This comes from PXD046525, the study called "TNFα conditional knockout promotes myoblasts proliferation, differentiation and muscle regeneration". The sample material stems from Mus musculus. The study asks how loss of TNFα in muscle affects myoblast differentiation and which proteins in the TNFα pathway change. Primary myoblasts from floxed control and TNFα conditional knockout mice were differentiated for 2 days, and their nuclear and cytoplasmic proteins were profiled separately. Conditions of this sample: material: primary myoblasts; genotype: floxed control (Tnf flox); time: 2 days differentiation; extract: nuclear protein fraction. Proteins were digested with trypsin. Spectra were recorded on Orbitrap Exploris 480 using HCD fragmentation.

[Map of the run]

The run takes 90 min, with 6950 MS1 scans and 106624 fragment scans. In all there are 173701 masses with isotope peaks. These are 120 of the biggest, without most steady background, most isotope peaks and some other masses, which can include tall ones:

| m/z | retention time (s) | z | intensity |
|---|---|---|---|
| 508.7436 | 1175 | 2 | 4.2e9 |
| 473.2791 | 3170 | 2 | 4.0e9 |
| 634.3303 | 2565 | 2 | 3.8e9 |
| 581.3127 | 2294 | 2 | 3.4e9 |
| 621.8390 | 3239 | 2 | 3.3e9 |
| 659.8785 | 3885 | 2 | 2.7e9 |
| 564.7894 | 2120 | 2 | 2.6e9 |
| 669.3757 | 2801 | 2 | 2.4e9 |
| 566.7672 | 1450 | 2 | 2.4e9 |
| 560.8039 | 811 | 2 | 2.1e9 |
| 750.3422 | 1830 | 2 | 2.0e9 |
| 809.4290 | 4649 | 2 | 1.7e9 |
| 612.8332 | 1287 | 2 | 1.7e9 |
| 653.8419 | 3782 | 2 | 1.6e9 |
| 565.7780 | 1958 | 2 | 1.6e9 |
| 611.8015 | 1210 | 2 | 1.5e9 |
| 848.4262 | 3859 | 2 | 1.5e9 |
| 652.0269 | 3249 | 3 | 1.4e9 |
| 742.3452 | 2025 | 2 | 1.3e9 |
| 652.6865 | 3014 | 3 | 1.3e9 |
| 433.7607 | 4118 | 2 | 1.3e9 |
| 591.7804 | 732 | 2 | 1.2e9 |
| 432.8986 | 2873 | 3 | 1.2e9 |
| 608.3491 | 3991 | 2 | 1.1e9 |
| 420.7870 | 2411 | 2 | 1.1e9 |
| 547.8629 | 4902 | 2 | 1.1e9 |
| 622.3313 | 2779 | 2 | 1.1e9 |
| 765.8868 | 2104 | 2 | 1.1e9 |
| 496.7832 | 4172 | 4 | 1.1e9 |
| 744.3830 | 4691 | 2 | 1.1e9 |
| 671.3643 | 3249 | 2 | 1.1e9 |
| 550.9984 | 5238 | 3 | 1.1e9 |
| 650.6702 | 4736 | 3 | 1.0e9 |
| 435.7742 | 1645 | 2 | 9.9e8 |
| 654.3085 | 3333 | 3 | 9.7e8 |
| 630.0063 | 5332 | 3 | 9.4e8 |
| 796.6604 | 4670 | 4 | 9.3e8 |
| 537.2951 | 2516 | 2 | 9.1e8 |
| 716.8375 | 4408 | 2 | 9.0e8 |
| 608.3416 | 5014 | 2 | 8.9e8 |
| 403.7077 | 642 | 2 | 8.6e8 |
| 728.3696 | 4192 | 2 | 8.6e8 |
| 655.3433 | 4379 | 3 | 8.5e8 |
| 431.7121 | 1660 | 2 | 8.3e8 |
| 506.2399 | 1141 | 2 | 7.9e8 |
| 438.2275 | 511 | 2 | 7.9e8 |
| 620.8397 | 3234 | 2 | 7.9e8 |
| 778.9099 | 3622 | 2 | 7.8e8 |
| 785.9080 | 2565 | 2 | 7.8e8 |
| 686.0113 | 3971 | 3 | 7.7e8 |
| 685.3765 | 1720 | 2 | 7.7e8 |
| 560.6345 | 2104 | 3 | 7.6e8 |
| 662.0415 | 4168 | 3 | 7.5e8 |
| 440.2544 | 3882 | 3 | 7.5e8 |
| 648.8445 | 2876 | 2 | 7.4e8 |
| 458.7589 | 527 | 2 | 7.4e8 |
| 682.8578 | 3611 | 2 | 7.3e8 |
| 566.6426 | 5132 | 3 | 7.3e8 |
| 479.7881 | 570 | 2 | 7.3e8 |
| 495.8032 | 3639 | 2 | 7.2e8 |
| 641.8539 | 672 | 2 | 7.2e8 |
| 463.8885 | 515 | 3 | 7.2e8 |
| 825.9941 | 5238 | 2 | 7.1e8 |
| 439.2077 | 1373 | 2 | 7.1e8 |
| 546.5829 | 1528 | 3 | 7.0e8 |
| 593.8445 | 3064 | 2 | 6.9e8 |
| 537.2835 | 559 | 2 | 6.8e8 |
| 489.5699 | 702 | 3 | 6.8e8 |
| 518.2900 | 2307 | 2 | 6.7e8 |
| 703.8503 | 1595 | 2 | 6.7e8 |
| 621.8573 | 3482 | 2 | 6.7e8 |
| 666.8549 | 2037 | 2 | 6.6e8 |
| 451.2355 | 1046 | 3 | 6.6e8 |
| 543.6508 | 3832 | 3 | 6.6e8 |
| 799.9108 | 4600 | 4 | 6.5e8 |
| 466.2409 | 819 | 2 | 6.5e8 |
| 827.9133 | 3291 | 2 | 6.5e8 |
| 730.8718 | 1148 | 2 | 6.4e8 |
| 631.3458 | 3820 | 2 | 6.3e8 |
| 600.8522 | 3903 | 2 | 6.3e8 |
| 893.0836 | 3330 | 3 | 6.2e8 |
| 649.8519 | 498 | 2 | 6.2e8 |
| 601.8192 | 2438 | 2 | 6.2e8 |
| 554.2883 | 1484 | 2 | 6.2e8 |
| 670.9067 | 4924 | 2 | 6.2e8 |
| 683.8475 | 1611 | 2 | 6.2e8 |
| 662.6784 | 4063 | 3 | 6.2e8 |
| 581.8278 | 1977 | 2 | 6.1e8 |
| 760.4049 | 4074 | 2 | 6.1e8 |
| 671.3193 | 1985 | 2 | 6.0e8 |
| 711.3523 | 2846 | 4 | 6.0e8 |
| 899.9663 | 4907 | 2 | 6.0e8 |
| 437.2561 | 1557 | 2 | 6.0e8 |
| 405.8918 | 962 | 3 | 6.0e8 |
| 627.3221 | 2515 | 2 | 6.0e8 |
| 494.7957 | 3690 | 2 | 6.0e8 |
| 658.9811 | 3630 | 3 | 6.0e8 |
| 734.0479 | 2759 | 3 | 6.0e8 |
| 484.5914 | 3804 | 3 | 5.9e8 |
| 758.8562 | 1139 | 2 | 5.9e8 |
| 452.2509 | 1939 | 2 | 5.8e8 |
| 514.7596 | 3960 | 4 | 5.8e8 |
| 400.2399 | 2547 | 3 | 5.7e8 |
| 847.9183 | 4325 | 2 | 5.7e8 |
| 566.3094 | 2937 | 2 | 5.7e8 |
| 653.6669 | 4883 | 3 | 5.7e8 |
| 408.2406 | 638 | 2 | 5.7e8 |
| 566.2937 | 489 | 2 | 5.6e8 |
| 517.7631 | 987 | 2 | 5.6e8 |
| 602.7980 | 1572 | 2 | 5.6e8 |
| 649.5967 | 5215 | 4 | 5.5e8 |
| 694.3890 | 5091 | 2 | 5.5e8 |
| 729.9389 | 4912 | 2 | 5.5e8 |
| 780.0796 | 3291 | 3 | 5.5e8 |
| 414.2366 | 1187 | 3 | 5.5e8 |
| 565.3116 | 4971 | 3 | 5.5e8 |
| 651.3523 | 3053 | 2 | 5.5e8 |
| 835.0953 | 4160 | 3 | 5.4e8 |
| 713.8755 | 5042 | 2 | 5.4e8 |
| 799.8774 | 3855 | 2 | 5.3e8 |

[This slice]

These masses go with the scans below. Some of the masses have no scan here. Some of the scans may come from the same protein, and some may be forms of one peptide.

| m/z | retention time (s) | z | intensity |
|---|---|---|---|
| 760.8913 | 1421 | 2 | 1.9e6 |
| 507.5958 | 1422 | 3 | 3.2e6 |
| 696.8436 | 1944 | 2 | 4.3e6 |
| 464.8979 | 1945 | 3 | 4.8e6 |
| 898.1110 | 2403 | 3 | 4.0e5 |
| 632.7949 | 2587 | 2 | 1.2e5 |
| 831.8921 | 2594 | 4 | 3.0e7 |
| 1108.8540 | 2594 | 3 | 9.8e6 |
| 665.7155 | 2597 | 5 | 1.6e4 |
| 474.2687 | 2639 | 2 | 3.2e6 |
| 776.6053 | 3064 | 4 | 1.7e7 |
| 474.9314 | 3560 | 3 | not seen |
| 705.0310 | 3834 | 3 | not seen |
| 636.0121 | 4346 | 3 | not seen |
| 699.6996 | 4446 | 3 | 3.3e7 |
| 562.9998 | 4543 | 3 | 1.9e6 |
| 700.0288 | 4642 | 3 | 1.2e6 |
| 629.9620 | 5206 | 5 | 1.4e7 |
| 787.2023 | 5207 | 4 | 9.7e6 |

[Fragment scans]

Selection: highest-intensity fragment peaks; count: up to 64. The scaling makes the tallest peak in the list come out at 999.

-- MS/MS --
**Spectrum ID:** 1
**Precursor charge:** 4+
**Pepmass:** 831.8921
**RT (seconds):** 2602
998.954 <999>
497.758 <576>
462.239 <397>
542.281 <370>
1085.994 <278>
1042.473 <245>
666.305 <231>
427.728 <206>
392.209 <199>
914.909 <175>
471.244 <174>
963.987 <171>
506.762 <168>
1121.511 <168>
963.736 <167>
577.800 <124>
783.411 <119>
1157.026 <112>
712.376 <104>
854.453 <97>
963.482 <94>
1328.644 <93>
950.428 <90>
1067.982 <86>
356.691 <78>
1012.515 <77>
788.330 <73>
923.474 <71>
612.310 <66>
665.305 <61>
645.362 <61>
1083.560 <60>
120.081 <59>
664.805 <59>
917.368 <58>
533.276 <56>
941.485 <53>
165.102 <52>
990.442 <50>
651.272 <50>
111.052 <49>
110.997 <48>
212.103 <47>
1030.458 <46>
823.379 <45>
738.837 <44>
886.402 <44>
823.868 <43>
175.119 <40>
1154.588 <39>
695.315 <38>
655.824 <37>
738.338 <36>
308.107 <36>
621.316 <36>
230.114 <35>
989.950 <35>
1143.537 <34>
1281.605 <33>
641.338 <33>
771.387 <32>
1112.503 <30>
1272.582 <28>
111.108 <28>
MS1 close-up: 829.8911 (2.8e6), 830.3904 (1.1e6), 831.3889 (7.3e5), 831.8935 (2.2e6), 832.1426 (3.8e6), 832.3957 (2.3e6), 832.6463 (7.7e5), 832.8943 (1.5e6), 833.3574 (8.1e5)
Proposed peptide: RPAASSAAAASAAASSPAGGGGEAQELLEHC[+57.0215]GVC[+57.0215]R (99%)
Source protein: Transcription intermediary factor 1-beta (Trim28, Q62318)
Matched peaks: 175.119: y1 | 212.103: int AAS-H2O | 230.114: int AAS | 356.691: b8^2 | 392.209: b9^2 | 427.728: b10^2 | 462.239: b11-H2O^2 | 471.244: b11^2 | 497.758: b12-H2O^2 | 506.762: b12^2 | 533.276: b13-H2O^2 | 542.281: b13^2 | 577.800: b14^2 | 612.310: b15-H2O^2 | 621.316: b15^2 | 641.338: b7 | 651.272: y5 | 655.824: b16-H2O^2 | 666.305: y19^3 | 695.315: y20^3 | 712.376: b8 | 783.411: b9 | 788.330: y6 | 854.453: b10 | 886.402: y16^2 | 914.909: y17^2 | 917.368: y7 | 923.474: b11-H2O | 941.485: b11 | 950.428: y18^2 | 989.950: y19-H2O^2 | 990.442: y19-NH3^2 | 998.954: y19^2 | 1012.515: b12 | 1030.458: y8 | 1042.473: y20^2 | 1083.560: b13 | 1085.994: y21^2 | 1112.503: y22-H2O^2 | 1121.511: y22^2 | 1143.537: y9 | 1154.588: b14 | 1157.026: y23^2 | 1272.582: y10

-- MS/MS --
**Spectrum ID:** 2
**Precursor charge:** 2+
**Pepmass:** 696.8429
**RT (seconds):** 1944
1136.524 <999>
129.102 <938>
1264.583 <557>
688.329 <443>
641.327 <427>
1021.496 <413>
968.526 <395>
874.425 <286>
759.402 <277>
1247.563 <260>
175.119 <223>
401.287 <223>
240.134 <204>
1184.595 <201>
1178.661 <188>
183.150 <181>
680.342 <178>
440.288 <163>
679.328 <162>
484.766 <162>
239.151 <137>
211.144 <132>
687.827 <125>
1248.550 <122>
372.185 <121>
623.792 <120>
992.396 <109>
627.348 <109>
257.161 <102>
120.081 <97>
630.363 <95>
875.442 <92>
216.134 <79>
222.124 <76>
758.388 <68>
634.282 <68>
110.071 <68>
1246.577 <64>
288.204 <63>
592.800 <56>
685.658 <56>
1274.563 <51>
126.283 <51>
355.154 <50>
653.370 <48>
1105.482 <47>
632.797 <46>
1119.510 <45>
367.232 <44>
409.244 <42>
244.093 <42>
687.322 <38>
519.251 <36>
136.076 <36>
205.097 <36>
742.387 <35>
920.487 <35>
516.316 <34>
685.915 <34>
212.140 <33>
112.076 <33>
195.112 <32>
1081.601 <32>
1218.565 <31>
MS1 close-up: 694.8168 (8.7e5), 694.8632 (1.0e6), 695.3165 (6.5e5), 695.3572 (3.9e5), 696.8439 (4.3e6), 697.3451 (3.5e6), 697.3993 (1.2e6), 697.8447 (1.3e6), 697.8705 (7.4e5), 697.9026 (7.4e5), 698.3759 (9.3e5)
Proposed peptide: KQDFDENDILR (99%)
Source protein: Eukaryotic translation initiation factor 5B (Eif5b, Q05D44)
Matched peaks: 120.081: imm F | 175.119: y1 | 239.151: b2-H2O | 240.134: b2-NH3 | 244.093: int QD | 257.161: b2 | 288.204: y2 | 372.185: b3 | 401.287: y3 | 516.316: y4 | 519.251: b4 | 623.792: y10-H2O^2 | 630.363: y5 | 632.797: y10^2 | 634.282: b5 | 688.329: parent-NH3^2 | 759.402: y6 | 874.425: y7 | 992.396: b8 | 1021.496: y8 | 1105.482: b9 | 1136.524: y9 | 1218.565: b10 | 1246.577: y10-H2O | 1247.563: y10-NH3 | 1264.583: y10
Likely interfering peptide: SKPIPIMPASPQK (2+, m/z 697.40): 216.134: b2 | 627.348: y6 | 758.388: y7 | 968.526: y9 | 1178.661: y11

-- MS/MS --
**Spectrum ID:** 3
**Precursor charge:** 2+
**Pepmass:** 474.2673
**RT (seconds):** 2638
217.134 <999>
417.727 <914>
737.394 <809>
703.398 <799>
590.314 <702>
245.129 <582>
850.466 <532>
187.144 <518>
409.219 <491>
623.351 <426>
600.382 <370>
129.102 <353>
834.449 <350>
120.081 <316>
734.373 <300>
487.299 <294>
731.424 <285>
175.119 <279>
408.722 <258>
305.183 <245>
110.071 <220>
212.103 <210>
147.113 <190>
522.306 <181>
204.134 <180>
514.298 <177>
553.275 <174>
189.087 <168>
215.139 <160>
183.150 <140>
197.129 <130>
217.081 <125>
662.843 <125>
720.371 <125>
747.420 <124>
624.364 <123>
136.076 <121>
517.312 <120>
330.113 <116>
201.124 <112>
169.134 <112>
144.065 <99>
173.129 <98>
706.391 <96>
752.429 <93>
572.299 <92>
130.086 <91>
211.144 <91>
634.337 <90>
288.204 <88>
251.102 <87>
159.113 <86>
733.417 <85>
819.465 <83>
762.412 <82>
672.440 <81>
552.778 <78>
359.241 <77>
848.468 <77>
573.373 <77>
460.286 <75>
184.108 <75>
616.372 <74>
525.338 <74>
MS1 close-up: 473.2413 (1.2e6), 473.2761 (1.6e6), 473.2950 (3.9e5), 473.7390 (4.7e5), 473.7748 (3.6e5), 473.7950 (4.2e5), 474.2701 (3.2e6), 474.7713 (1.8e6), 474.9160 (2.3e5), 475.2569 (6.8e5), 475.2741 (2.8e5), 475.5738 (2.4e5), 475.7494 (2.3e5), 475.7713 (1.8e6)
Proposed peptide: LPNTLSFR (90%)
Source protein: Serine/threonine-protein kinase Nek6 (Nek6, Q9ES70)
Matched peaks: 120.081: imm F | 175.119: y1 | 183.150: a2 | 211.144: b2 | 408.722: y7-H2O^2 | 409.219: y3 | 417.727: y7^2 | 522.306: y4 | 623.351: y5 | 720.371: y6-NH3 | 737.394: y6 | 834.449: y7

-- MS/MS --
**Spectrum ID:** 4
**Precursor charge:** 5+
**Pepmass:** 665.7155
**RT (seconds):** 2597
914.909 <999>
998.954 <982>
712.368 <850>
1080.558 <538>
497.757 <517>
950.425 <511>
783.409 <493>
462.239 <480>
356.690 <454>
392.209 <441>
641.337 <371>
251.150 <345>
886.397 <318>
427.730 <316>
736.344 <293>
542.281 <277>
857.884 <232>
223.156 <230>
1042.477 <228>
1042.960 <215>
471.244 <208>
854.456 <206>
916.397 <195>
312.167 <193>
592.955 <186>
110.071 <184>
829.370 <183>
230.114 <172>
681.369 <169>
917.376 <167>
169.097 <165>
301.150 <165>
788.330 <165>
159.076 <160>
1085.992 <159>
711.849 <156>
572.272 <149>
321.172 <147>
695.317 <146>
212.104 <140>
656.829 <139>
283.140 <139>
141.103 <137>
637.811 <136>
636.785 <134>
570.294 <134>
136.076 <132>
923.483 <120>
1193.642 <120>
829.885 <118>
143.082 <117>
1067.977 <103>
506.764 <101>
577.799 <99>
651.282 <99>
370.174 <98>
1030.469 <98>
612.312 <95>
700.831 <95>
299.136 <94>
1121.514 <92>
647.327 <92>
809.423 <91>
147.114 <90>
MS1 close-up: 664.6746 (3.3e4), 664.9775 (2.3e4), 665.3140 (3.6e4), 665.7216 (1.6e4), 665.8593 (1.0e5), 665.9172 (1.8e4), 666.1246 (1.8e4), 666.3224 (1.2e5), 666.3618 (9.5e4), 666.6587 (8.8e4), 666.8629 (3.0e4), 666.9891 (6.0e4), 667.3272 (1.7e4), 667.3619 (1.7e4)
Same neutral mass as scan 1, at another charge and at about the same time. Recurring here: scan 1's y16^2, y17^2, y18^2, y19^2, y20^2, y20^3, y21^2 and y22^2.
Proposed peptide: RPAASSAAAASAAASSPAGGGGEAQELLEHC[+57.0215]GVC[+57.0215]R (99%)
Source protein: Transcription intermediary factor 1-beta (Trim28, Q62318)
Matched peaks: 110.071: imm H | 141.103: int PA-CO | 143.082: int AA | 159.076: int AS | 169.097: int PA | 212.104: int AAS-H2O | 230.114: int AAS | 283.140: int PAGG | 301.150: int SAAA | 312.167: b7-H2O^2 | 321.172: b7^2 | 356.690: b8^2 | 392.209: b9^2 | 427.730: b10^2 | 462.239: b11-H2O^2 | 471.244: b11^2 | 497.757: b12-H2O^2 | 506.764: b12^2 | 542.281: b13^2 | 570.294: b6 | 572.272: y9^2 | 577.799: b14^2 | 612.312: b15-H2O^2 | 636.785: y10^2 | 641.337: b7 | 651.282: y5 | 695.317: y20^3 | 700.831: y11^2 | 712.368: b8 | 736.344: y12^2 | 783.409: b9 | 788.330: y6 | 829.370: y14^2 | 854.456: b10 | 857.884: y15^2 | 886.397: y16^2 | 914.909: y17^2 | 917.376: y7 | 923.483: b11-H2O | 950.425: y18^2 | 998.954: y19^2 | 1030.469: y8 | 1042.477: y20^2 | 1085.992: y21^2 | 1121.514: y22^2

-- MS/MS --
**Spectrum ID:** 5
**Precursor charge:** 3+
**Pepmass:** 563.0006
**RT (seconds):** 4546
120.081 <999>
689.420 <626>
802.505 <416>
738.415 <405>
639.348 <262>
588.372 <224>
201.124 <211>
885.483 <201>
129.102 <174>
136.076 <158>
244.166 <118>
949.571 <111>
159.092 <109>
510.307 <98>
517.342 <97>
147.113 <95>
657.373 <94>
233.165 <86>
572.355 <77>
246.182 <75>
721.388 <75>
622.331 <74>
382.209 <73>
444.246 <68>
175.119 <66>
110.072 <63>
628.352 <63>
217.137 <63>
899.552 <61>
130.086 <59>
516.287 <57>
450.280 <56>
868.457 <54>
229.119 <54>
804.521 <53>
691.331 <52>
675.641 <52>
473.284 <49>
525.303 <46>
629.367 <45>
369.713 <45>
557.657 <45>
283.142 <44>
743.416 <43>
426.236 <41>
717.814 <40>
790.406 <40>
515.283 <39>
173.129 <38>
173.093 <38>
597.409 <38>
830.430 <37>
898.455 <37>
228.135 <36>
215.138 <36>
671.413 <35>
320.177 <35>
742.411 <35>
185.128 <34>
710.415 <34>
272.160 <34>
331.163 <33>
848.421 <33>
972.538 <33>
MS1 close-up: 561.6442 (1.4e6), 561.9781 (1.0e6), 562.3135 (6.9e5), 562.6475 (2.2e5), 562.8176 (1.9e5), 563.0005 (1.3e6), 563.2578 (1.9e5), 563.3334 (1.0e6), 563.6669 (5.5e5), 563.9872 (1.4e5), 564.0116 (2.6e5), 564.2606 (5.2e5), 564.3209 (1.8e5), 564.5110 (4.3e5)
Proposed peptide: DIKPANVFITATGIVK (99%)
Source protein: Serine/threonine-protein kinase Nek6 (Nek6, Q9ES70)
Matched peaks: 120.081: imm F | 129.102: y1-H2O | 130.086: y1-NH3 | 147.113: y1 | 173.093: int TA | 201.124: a2 | 215.138: int IT | 229.119: b2 | 246.182: y2 | 272.160: int TGI | 283.142: int PAN | 320.177: b6^2 | 331.163: int TATG | 369.713: b7^2 | 382.209: int PANV | 525.303: b5 | 588.372: y6 | 639.348: b6 | 657.373: y13-NH3^2 | 671.413: y7-H2O | 689.420: y7 | 721.388: b7-NH3 | 738.415: b7 | 802.505: y8 | 868.457: b8-NH3 | 885.483: b8 | 949.571: y9

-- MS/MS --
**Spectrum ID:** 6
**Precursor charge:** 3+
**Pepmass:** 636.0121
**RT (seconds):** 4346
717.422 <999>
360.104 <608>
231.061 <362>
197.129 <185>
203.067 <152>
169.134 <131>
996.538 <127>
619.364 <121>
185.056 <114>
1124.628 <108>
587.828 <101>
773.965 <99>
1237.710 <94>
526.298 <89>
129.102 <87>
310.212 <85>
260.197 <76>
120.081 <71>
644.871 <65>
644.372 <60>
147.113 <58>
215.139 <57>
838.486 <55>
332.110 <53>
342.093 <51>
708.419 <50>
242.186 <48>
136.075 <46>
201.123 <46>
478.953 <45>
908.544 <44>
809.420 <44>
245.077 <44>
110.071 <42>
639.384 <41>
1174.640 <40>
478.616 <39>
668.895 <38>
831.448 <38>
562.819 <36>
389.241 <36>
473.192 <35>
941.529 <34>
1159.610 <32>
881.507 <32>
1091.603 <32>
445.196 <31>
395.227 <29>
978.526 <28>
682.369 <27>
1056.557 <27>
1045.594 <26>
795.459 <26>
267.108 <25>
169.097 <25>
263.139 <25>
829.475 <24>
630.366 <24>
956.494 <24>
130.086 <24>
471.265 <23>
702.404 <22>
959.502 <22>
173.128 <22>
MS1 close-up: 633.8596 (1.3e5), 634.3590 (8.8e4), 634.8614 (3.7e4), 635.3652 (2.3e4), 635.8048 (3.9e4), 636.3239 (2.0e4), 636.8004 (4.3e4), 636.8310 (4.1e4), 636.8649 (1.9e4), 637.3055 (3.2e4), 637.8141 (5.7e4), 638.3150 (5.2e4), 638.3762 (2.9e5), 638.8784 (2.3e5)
Proposed peptide: DDEIPVLKDELIHELK (99%)
Source protein: Eukaryotic translation initiation factor 5B (Eif5b, Q05D44)
Matched peaks: 110.071: imm H | 129.102: y1-H2O | 130.086: y1-NH3 | 147.113: y1 | 169.134: int PV-CO | 197.129: int PV | 203.067: a2 | 231.061: b2 | 242.186: y2-H2O | 245.077: int DE | 260.197: y2 | 267.108: int HE | 310.212: int IPV | 332.110: a3 | 342.093: b3-H2O | 360.104: b3 | 389.241: y3 | 445.196: a4 | 473.192: b4 | 526.298: y4 | 562.819: y9^2 | 619.364: y10^2 | 639.384: y5 | 668.895: y11^2 | 708.419: y12-H2O^2 | 717.422: y12^2 | 773.965: y13^2 | 829.475: y14-H2O^2 | 838.486: y14^2 | 881.507: y7 | 978.526: y8-H2O | 996.538: y8 | 1124.628: y9 | 1237.710: y10

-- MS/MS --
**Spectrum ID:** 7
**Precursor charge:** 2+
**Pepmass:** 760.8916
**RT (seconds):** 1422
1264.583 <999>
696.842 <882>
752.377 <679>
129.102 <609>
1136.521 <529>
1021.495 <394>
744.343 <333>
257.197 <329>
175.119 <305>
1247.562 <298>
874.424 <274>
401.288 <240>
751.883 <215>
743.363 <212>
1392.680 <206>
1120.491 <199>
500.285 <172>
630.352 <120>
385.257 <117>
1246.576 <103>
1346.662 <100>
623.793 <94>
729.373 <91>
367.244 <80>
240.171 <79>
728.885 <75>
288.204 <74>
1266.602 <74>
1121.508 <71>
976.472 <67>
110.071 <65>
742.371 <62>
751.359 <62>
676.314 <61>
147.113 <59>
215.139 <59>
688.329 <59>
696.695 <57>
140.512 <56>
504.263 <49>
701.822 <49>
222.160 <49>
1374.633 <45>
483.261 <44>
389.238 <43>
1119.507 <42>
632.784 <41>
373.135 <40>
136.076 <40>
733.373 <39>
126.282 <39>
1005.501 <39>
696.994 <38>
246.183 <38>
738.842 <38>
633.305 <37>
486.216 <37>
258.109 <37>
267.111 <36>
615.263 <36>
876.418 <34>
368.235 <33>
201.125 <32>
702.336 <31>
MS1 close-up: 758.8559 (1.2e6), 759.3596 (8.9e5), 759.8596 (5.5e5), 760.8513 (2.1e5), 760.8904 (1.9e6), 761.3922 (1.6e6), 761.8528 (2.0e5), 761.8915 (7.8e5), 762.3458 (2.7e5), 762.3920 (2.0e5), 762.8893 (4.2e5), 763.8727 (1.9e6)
Relative to scan 2, this peptide measures about 128.10 Da heavier. Shared peaks include that scan's y1, y2, y3, y5, y7, y8, y9 and y10. Moved by the same mass, divided by the ion's charge: that scan's b2 to 385.257 (b3 here), b3 to 500.285 (b4 here), b8 to 1120.491 (b9 here), b10 to 1346.662 (b11 here), y10^2 to 696.842 (y11^2 here).
Proposed peptide: KKQDFDENDILR (99%)
Source protein: Eukaryotic translation initiation factor 5B (Eif5b, Q05D44)
Matched peaks: 175.119: y1 | 240.171: b2-NH3 | 257.197: b2 | 288.204: y2 | 367.244: b3-H2O | 385.257: b3 | 401.288: y3 | 483.261: b4-NH3 | 500.285: b4 | 623.793: y10-H2O^2 | 630.352: y5 | 688.329: y11-NH3^2 | 696.842: y11^2 | 742.371: y6-NH3 | 751.883: parent-H2O^2 | 752.377: parent-NH3^2 | 874.424: y7 | 1021.495: y8 | 1119.507: y9-NH3 | 1120.491: b9 | 1136.521: y9 | 1246.576: y10-H2O | 1247.562: y10-NH3 | 1264.583: y10 | 1346.662: b11 | 1392.680: y11

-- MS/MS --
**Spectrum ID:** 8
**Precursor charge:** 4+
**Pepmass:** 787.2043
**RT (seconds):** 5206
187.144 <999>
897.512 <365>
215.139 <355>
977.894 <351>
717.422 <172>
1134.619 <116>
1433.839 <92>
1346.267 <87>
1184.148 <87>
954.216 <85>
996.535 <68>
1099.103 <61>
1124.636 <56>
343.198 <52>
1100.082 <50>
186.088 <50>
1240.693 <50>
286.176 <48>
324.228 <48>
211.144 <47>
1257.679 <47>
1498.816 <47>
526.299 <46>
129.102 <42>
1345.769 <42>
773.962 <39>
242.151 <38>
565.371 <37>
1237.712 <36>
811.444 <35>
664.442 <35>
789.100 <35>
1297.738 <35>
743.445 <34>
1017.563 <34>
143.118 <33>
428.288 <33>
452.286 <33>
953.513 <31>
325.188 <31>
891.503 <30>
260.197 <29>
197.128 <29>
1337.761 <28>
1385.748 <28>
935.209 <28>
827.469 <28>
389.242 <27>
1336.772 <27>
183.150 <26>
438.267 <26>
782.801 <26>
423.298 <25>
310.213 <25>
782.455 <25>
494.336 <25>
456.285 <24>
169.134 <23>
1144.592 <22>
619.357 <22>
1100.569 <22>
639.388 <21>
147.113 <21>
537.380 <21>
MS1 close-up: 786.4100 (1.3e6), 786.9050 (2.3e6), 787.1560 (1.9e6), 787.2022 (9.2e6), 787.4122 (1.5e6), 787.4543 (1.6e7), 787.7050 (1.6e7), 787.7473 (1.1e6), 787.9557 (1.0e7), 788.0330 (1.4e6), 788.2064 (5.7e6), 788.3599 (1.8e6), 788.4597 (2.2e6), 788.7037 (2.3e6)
Compared with scan 6, this peptide measures about 1239.77 Da heavier. Recurring here: that scan's y4, y5, y8, y9, y10, y10^2, y12^2 and y13^2.
Proposed peptide: TLAGLPLLVAYKDDEIPVLKDELIHELK (99%)
Source protein: Eukaryotic translation initiation factor 5B (Eif5b, Q05D44)
Matched peaks: 129.102: y1-H2O | 147.113: y1 | 183.150: int LP-CO | 187.144: a2 | 197.128: b2-H2O | 211.144: int LP | 215.139: b2 | 242.151: int LAG | 260.197: y2 | 286.176: b3 | 310.213: int IPV | 324.228: int LPL | 325.188: b4-H2O | 343.198: b4 | 389.242: y3 | 423.298: int PLLV | 428.288: a5 | 438.267: b5-H2O | 456.285: b5 | 494.336: int PLLVA | 526.299: y4 | 619.357: y10^2 | 639.388: y5 | 717.422: y12^2 | 773.962: y13^2 | 827.469: y21^3 | 897.512: y23^3 | 935.209: y24^3 | 953.513: y16^2 | 954.216: y25^3 | 977.894: y26^3 | 996.535: y8 | 1017.563: y17^2 | 1099.103: y18^2 | 1124.636: y9 | 1134.619: y19^2 | 1184.148: y20^2 | 1237.712: y10 | 1240.693: y21^2 | 1336.772: y11 | 1337.761: b13-H2O | 1345.769: y23^2 | 1346.267: y23^2 isotope | 1433.839: y12

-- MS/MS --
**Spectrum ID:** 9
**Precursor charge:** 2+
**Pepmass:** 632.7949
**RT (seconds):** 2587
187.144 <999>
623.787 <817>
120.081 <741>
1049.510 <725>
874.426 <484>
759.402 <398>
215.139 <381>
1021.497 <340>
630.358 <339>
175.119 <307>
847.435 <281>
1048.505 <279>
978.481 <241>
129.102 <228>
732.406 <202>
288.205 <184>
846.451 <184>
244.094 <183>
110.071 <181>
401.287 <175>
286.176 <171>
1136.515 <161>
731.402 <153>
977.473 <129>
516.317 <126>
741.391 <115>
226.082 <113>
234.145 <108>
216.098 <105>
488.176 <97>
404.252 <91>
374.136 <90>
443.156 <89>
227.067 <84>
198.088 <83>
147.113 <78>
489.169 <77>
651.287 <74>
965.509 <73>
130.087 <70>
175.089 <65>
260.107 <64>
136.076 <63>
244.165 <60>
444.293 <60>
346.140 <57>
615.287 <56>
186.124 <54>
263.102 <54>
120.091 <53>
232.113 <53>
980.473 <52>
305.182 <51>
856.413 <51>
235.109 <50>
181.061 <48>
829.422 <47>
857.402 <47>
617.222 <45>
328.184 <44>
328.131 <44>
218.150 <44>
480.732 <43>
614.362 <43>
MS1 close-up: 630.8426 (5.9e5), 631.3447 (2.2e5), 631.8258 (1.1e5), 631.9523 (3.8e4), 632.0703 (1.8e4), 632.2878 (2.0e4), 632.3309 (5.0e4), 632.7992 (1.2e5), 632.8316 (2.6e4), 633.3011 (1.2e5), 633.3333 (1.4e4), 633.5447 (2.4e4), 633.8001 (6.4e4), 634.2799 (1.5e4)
Relative to scan 2, this peptide measures about 128.10 Da lighter. Recurring here: scan 2's y2, y3, y4, y5, y6, y7, y8 and y9. Shifted by that mass: scan 2's b3 to 244.094 (b2 here).
Proposed peptide: QDFDENDILR (99%)
Source protein: Eukaryotic translation initiation factor 5B (Eif5b, Q05D44)
Matched peaks: 120.081: imm F | 175.119: y1 | 216.098: a2 | 226.082: b2-H2O | 227.067: b2-NH3 | 235.109: int DF-CO | 244.094: b2 | 263.102: int DF | 288.205: y2 | 374.136: b3-NH3 | 401.287: y3 | 488.176: b4-H2O | 489.169: b4-NH3 | 516.317: y4 | 617.222: b5-H2O | 623.787: parent-H2O^2 | 630.358: y5 | 741.391: y6-H2O | 759.402: y6 | 856.413: y7-H2O | 857.402: y7-NH3 | 874.426: y7 | 1021.497: y8 | 1136.515: y9

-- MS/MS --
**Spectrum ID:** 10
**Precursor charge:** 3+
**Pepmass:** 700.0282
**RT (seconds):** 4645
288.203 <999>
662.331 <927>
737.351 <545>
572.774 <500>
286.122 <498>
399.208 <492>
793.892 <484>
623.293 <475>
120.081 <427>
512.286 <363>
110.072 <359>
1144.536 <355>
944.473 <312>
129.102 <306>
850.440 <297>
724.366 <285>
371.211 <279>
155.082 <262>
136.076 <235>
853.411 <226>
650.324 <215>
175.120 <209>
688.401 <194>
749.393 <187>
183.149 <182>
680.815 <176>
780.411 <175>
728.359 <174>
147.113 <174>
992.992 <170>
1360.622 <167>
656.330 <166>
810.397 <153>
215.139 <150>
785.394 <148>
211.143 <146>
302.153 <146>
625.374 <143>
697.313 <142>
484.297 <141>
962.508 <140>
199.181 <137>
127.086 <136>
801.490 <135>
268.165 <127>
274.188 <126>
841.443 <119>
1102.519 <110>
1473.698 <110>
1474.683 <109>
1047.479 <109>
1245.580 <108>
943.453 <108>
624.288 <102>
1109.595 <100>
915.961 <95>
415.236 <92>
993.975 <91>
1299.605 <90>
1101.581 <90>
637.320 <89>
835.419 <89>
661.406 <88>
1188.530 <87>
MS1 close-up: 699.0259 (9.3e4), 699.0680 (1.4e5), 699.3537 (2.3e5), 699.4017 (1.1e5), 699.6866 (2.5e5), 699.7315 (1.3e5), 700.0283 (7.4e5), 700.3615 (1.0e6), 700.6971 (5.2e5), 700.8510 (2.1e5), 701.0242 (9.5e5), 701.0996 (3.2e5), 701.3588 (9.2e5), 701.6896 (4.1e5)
Proposed peptide: IPGMLIIDTPGHESFSN[+0.9840]LR (98%)
Source protein: Eukaryotic translation initiation factor 5B (Eif5b, Q05D44)
Matched peaks: 110.072: imm H | 120.081: imm F | 127.086: int PG-CO | 155.082: int PG | 175.120: y1 | 183.149: a2 | 211.143: b2 | 268.165: b3 | 286.122: int PGM | 288.203: y2 | 302.153: int GML | 371.211: a4 | 399.208: b4 | 415.236: int GMLI | 484.297: a5 | 512.286: b5 | 572.774: y10^2 | 623.293: y11^2 | 625.374: b6 | 637.320: y5 | 662.331: y18^3 | 680.815: y12^2 | 724.366: y6 | 728.359: y13-H2O^2 | 737.351: y13^2 | 785.394: y14-NH3^2 | 793.892: y14^2 | 841.443: y15-H2O^2 | 850.440: y15^2 | 853.411: y7 | 915.961: y16^2 | 944.473: y17^2 | 992.992: y18^2 | 1047.479: y9 | 1144.536: y10 | 1245.580: y11 | 1360.622: y12 | 1473.698: y13

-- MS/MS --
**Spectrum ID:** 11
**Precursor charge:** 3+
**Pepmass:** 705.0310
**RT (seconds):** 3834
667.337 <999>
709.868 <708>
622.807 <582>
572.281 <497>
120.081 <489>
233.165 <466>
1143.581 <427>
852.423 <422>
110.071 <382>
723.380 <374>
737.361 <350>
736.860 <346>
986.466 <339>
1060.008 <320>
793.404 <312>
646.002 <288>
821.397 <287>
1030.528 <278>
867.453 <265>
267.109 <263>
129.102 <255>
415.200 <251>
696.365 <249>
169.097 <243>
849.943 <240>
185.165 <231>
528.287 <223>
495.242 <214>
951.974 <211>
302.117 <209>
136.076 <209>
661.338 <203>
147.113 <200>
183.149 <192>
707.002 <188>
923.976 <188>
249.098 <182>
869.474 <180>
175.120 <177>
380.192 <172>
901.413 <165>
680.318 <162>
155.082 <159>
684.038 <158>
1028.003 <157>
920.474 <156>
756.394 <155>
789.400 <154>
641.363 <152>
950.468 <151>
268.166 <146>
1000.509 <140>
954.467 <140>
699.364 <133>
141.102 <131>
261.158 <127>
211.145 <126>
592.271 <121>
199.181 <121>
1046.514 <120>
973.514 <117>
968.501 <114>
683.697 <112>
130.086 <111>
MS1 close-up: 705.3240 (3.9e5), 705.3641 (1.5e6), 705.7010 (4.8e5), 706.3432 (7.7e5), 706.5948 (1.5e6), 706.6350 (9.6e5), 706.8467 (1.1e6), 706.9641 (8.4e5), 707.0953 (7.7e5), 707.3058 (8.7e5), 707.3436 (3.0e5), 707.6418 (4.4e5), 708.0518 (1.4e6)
Relative to scan 10, this peptide measures about 15.01 Da heavier. The peaks in common include scan 10's b2, b3 and y1. Moved by the same mass, divided by the ion's charge: scan 10's y17^2 to 951.974, y18^2 to 1000.509, y18^3 to 667.337.
Proposed peptide: IPGM[+15.9949]LIIDTPGHESFSNLR (99%)
Source protein: Eukaryotic translation initiation factor 5B (Eif5b, Q05D44)
Matched peaks: 110.071: imm H | 120.081: imm F | 175.120: y1 | 183.149: a2 | 211.145: b2 | 268.166: b3 | 302.117: int PGM[+15.9949] | 415.200: b4 | 495.242: y8^2 | 528.287: b5 | 572.281: y10^2 | 622.807: y11^2 | 641.363: b6 | 667.337: y18^3 | 680.318: y12^2 | 683.697: parent-CH4SO^3 | 699.364: parent-NH3^3 | 723.380: y6 | 736.860: y13^2 | 737.361: y13^2 isotope | 793.404: y14^2 | 849.943: y15^2 | 852.423: y7 | 869.474: b8 | 951.974: y17^2 | 968.501: y18-CH4SO^2 | 1000.509: y18^2 | 1046.514: y9

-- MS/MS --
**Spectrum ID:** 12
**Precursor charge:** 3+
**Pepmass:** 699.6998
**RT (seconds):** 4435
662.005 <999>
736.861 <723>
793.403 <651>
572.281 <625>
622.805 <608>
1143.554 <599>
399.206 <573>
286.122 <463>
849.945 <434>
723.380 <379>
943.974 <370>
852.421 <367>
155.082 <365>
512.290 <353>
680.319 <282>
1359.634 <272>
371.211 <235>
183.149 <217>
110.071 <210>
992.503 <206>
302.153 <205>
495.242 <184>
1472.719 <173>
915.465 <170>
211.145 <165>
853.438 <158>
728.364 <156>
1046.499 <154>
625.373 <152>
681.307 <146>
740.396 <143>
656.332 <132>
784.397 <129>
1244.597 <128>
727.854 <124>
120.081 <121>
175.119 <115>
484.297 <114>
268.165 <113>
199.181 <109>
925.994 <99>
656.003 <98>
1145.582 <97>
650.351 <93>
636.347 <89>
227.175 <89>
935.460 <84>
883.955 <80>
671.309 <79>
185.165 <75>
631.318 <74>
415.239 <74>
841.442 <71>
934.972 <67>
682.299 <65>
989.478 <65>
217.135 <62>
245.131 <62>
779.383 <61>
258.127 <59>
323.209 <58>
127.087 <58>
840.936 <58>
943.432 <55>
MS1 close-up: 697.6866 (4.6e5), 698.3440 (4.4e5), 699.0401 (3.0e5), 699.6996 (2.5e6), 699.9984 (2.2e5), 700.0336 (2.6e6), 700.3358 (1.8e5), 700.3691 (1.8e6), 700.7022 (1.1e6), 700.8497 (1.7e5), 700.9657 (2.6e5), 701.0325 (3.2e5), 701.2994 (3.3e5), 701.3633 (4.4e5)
Relative to scan 10, this peptide measures about 0.99 Da lighter. The peaks in common include that scan's b2, b3, b4, b5, b6 and y1. Shifted by that mass: that scan's y5 to 636.347, y6 to 723.380, y7 to 852.421, y9 to 1046.499, y10 to 1143.554.
Proposed peptide: IPGMLIIDTPGHESFSNLR (99%)
Source protein: Eukaryotic translation initiation factor 5B (Eif5b, Q05D44)
Matched peaks: 110.071: imm H | 120.081: imm F | 127.087: int PG-CO | 155.082: int PG | 175.119: y1 | 183.149: a2 | 199.181: int LI-CO | 211.145: b2 | 227.175: int LI | 245.131: int ML | 268.165: b3 | 286.122: int PGM | 302.153: int GML | 371.211: a4 | 399.206: b4 | 415.239: int GMLI | 484.297: a5 | 495.242: y8^2 | 512.290: b5 | 572.281: y10^2 | 622.805: y11^2 | 625.373: b6 | 636.347: y5 | 662.005: y18^3 | 671.309: y12-H2O^2 | 680.319: y12^2 | 723.380: y6 | 727.854: y13-H2O^2 | 736.861: y13^2 | 784.397: y14-H2O^2 | 793.403: y14^2 | 840.936: y15-H2O^2 | 841.442: y15-H2O^2 isotope | 849.945: y15^2 | 852.421: y7 | 915.465: y16^2 | 934.972: y17-H2O^2 | 935.460: y17-NH3^2 | 943.974: y17^2 | 989.478: y8 | 992.503: y18^2 | 1046.499: y9 | 1143.554: y10 | 1244.597: y11 | 1359.634: y12 | 1472.719: y13

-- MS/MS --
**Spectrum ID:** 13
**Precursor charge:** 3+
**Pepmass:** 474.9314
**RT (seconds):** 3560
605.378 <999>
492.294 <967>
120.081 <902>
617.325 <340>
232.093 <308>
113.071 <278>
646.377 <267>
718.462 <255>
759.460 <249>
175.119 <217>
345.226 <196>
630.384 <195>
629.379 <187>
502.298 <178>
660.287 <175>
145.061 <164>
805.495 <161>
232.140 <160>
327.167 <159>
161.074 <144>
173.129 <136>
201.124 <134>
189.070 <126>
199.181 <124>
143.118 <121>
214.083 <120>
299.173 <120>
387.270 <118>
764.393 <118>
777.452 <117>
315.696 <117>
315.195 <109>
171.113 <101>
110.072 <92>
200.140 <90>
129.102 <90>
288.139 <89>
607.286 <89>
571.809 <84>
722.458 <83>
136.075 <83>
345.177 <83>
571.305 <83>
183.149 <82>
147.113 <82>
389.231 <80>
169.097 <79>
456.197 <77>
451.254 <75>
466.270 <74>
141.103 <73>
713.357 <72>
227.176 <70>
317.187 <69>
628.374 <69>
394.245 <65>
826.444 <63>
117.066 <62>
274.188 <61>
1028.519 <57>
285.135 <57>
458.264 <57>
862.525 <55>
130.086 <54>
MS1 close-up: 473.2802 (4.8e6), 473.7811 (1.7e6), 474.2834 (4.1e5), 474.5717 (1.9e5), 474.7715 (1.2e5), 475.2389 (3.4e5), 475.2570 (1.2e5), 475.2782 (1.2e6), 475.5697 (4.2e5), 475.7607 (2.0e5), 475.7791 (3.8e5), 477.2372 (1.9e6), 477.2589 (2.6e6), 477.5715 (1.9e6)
Proposed peptide: APIICVLGHVDTGK (90%)
Source protein: Eukaryotic translation initiation factor 5B (Eif5b, Q05D44)
Matched peaks: 110.072: imm H | 129.102: y1-H2O | 130.086: y1-NH3 | 141.103: a2 | 147.113: y1 | 169.097: b2 | 451.254: y13^3 | 571.305: y11^2 | 571.809: y11^2 isotope | 713.357: y7 | 826.444: y8 | 1028.519: y10

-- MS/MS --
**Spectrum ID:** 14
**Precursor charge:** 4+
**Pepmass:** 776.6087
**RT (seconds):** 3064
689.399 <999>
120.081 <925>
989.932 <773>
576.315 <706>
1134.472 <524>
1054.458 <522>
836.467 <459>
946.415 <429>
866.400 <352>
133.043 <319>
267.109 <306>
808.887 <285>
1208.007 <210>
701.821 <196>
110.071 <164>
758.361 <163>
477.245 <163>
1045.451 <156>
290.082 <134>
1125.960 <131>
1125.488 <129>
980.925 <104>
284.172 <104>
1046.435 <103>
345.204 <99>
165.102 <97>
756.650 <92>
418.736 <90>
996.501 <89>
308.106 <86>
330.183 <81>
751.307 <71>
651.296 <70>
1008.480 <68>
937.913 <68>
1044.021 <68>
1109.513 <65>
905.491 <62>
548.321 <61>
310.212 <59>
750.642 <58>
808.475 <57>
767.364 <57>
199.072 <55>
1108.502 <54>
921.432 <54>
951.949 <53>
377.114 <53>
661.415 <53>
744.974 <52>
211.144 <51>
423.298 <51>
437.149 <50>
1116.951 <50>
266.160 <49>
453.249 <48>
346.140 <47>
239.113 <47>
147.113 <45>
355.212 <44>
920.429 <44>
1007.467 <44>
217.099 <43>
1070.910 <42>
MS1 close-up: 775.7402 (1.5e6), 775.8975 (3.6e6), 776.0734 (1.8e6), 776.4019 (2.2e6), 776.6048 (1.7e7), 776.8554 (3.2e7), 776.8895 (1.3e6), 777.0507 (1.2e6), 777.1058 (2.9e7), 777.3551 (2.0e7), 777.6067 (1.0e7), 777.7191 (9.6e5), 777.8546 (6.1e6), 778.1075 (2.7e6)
Proposed peptide: HEPLVLFC[+57.0215]ESC[+57.0215]DTLTC[+57.0215]RDC[+57.0215]QLNAHK (90%)
Source protein: Transcription intermediary factor 1-beta (Trim28, Q62318)
Matched peaks: 110.071: imm H | 120.081: imm F | 133.043: imm C(cam) | 147.113: y1 | 211.144: int PL | 239.113: a2 | 266.160: y2-H2O | 267.109: b2 | 284.172: y2 | 290.082: int C[+57.0215]E | 308.106: int FC[+57.0215] | 310.212: int PLV | 345.204: b6^2 | 355.212: y3 | 377.114: int C[+57.0215]ES | 418.736: b7^2 | 423.298: int PLVL | 437.149: int FC[+57.0215]E | 477.245: b4 | 548.321: a5 | 576.315: b5 | 651.296: y10^2 | 689.399: b6 | 701.821: y11^2 | 756.650: y18^3 | 758.361: y12^2 | 808.475: a7 | 808.887: y13^2 | 836.467: b7 | 866.400: y14^2 | 946.415: y15^2 | 980.925: y16-H2O^2 | 989.932: y16^2 | 996.501: b8 | 1045.451: y17-H2O^2 | 1054.458: y17^2 | 1125.960: y18-NH3^2 | 1134.472: y18^2 | 1208.007: y19^2

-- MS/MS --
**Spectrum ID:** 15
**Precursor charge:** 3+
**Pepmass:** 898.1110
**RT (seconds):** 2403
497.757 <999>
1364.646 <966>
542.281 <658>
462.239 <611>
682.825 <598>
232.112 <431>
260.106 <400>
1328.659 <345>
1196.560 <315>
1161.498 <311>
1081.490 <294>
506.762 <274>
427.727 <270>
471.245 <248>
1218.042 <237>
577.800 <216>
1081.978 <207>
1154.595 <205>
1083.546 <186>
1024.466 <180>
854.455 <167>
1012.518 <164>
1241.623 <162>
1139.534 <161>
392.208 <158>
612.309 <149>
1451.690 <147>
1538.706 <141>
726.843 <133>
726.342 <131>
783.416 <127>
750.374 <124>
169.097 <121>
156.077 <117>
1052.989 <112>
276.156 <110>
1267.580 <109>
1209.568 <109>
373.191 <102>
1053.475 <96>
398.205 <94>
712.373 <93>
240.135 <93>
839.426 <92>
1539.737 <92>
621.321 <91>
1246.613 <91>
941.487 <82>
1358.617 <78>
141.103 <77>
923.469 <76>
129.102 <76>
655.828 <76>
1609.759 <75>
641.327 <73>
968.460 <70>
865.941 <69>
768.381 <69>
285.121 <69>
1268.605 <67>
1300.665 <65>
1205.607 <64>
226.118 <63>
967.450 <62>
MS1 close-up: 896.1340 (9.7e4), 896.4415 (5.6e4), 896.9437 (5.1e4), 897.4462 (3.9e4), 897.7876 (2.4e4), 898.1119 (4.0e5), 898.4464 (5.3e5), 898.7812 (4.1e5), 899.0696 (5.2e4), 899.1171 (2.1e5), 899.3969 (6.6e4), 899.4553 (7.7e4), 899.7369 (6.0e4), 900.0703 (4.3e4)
Relative to scan 1, the neutral mass is about 632.23 Da lighter. Shared peaks include scan 1's b11^2, b12, b12^2, b13, b13^2, b14, b14^2 and b15^2. Moved by the same mass, divided by the ion's charge: that scan's y19^2 to 682.825 (y14^2 here), y20^2 to 726.342 (y15^2 here).
Proposed peptide: RPAASSAAAASAAASSPAGGGGEAQELLEH (90%)
Source protein: Transcription intermediary factor 1-beta (Trim28, Q62318)
Matched peaks: 141.103: int PA-CO | 156.077: y1 | 169.097: int PA | 226.118: int PAG | 240.135: int PAA | 285.121: y2 | 392.208: b9^2 | 398.205: y3 | 427.727: b10^2 | 462.239: b11-H2O^2 | 471.245: b11^2 | 497.757: b12-H2O^2 | 506.762: b12^2 | 542.281: b13^2 | 577.800: b14^2 | 612.309: b15-H2O^2 | 621.321: b15^2 | 655.828: b16-H2O^2 | 682.825: y14^2 | 712.373: b8 | 726.342: y15^2 | 726.843: y15^2 isotope | 750.374: y6-H2O | 768.381: y6 | 783.416: b9 | 839.426: y7 | 854.455: b10 | 923.469: b11-H2O | 941.487: b11 | 968.460: y8 | 1012.518: b12 | 1052.989: y24-H2O^2 | 1083.546: b13 | 1139.534: y11 | 1154.595: b14 | 1196.560: y12 | 1241.623: b15 | 1267.580: y13 | 1268.605: y29^2 | 1300.665: a16 | 1328.659: b16 | 1364.646: y14 | 1451.690: y15 | 1538.706: y16 | 1609.759: y17

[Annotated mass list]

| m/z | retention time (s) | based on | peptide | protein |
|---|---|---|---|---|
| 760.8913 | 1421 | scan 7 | KKQDFDENDILR | Eif5b |
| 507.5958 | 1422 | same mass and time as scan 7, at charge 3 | KKQDFDENDILR | Eif5b |
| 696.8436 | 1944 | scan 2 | KQDFDENDILR | Eif5b |
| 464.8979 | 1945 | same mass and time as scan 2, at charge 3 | KQDFDENDILR | Eif5b |
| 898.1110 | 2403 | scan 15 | RPAASSAAAASAAASSPAGGGGEAQELLEH | Trim28 |
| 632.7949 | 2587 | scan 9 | QDFDENDILR | Eif5b |
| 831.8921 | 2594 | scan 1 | RPAASSAAAASAAASSPAGGGGEAQELLEHC[+57.0215]GVC[+57.0215]R | Trim28 |
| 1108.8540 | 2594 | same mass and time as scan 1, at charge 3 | RPAASSAAAASAAASSPAGGGGEAQELLEHC[+57.0215]GVC[+57.0215]R | Trim28 |
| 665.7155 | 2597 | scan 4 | RPAASSAAAASAAASSPAGGGGEAQELLEHC[+57.0215]GVC[+57.0215]R | Trim28 |
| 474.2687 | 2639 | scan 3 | LPNTLSFR | Nek6 |
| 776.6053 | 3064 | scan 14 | HEPLVLFC[+57.0215]ESC[+57.0215]DTLTC[+57.0215]RDC[+57.0215]QLNAHK | Trim28 |
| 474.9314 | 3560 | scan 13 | APIICVLGHVDTGK | Eif5b |
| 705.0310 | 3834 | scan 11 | IPGM[+15.9949]LIIDTPGHESFSNLR | Eif5b |
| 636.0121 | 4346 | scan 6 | DDEIPVLKDELIHELK | Eif5b |
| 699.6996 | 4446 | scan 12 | IPGMLIIDTPGHESFSNLR | Eif5b |
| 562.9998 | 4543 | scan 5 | DIKPANVFITATGIVK | Nek6 |
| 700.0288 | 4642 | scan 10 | IPGMLIIDTPGHESFSN[+0.9840]LR | Eif5b |
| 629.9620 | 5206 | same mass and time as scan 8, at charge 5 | TLAGLPLLVAYKDDEIPVLKDELIHELK | Eif5b |
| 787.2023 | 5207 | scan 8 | TLAGLPLLVAYKDDEIPVLKDELIHELK | Eif5b |

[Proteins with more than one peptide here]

- Scans 1, 4, 14 and 15: 3 peptides of Transcription intermediary factor 1-beta (Trim28, Q62318). These scans cover residues 36-70 and 215-239 of its 834 residues.
- Scans 2, 6, 7, 8, 9, 10, 11, 12 and 13: 7 peptides of Eukaryotic translation initiation factor 5B (Eif5b, Q05D44). These scans cover residues 49-60, 627-640, 691-709 and 937-964 of its 1216 residues.
- Scans 3 and 5: 2 peptides of Serine/threonine-protein kinase Nek6 (Nek6, Q9ES70). These scans cover residues 32-39 and 172-187 of its 313 residues.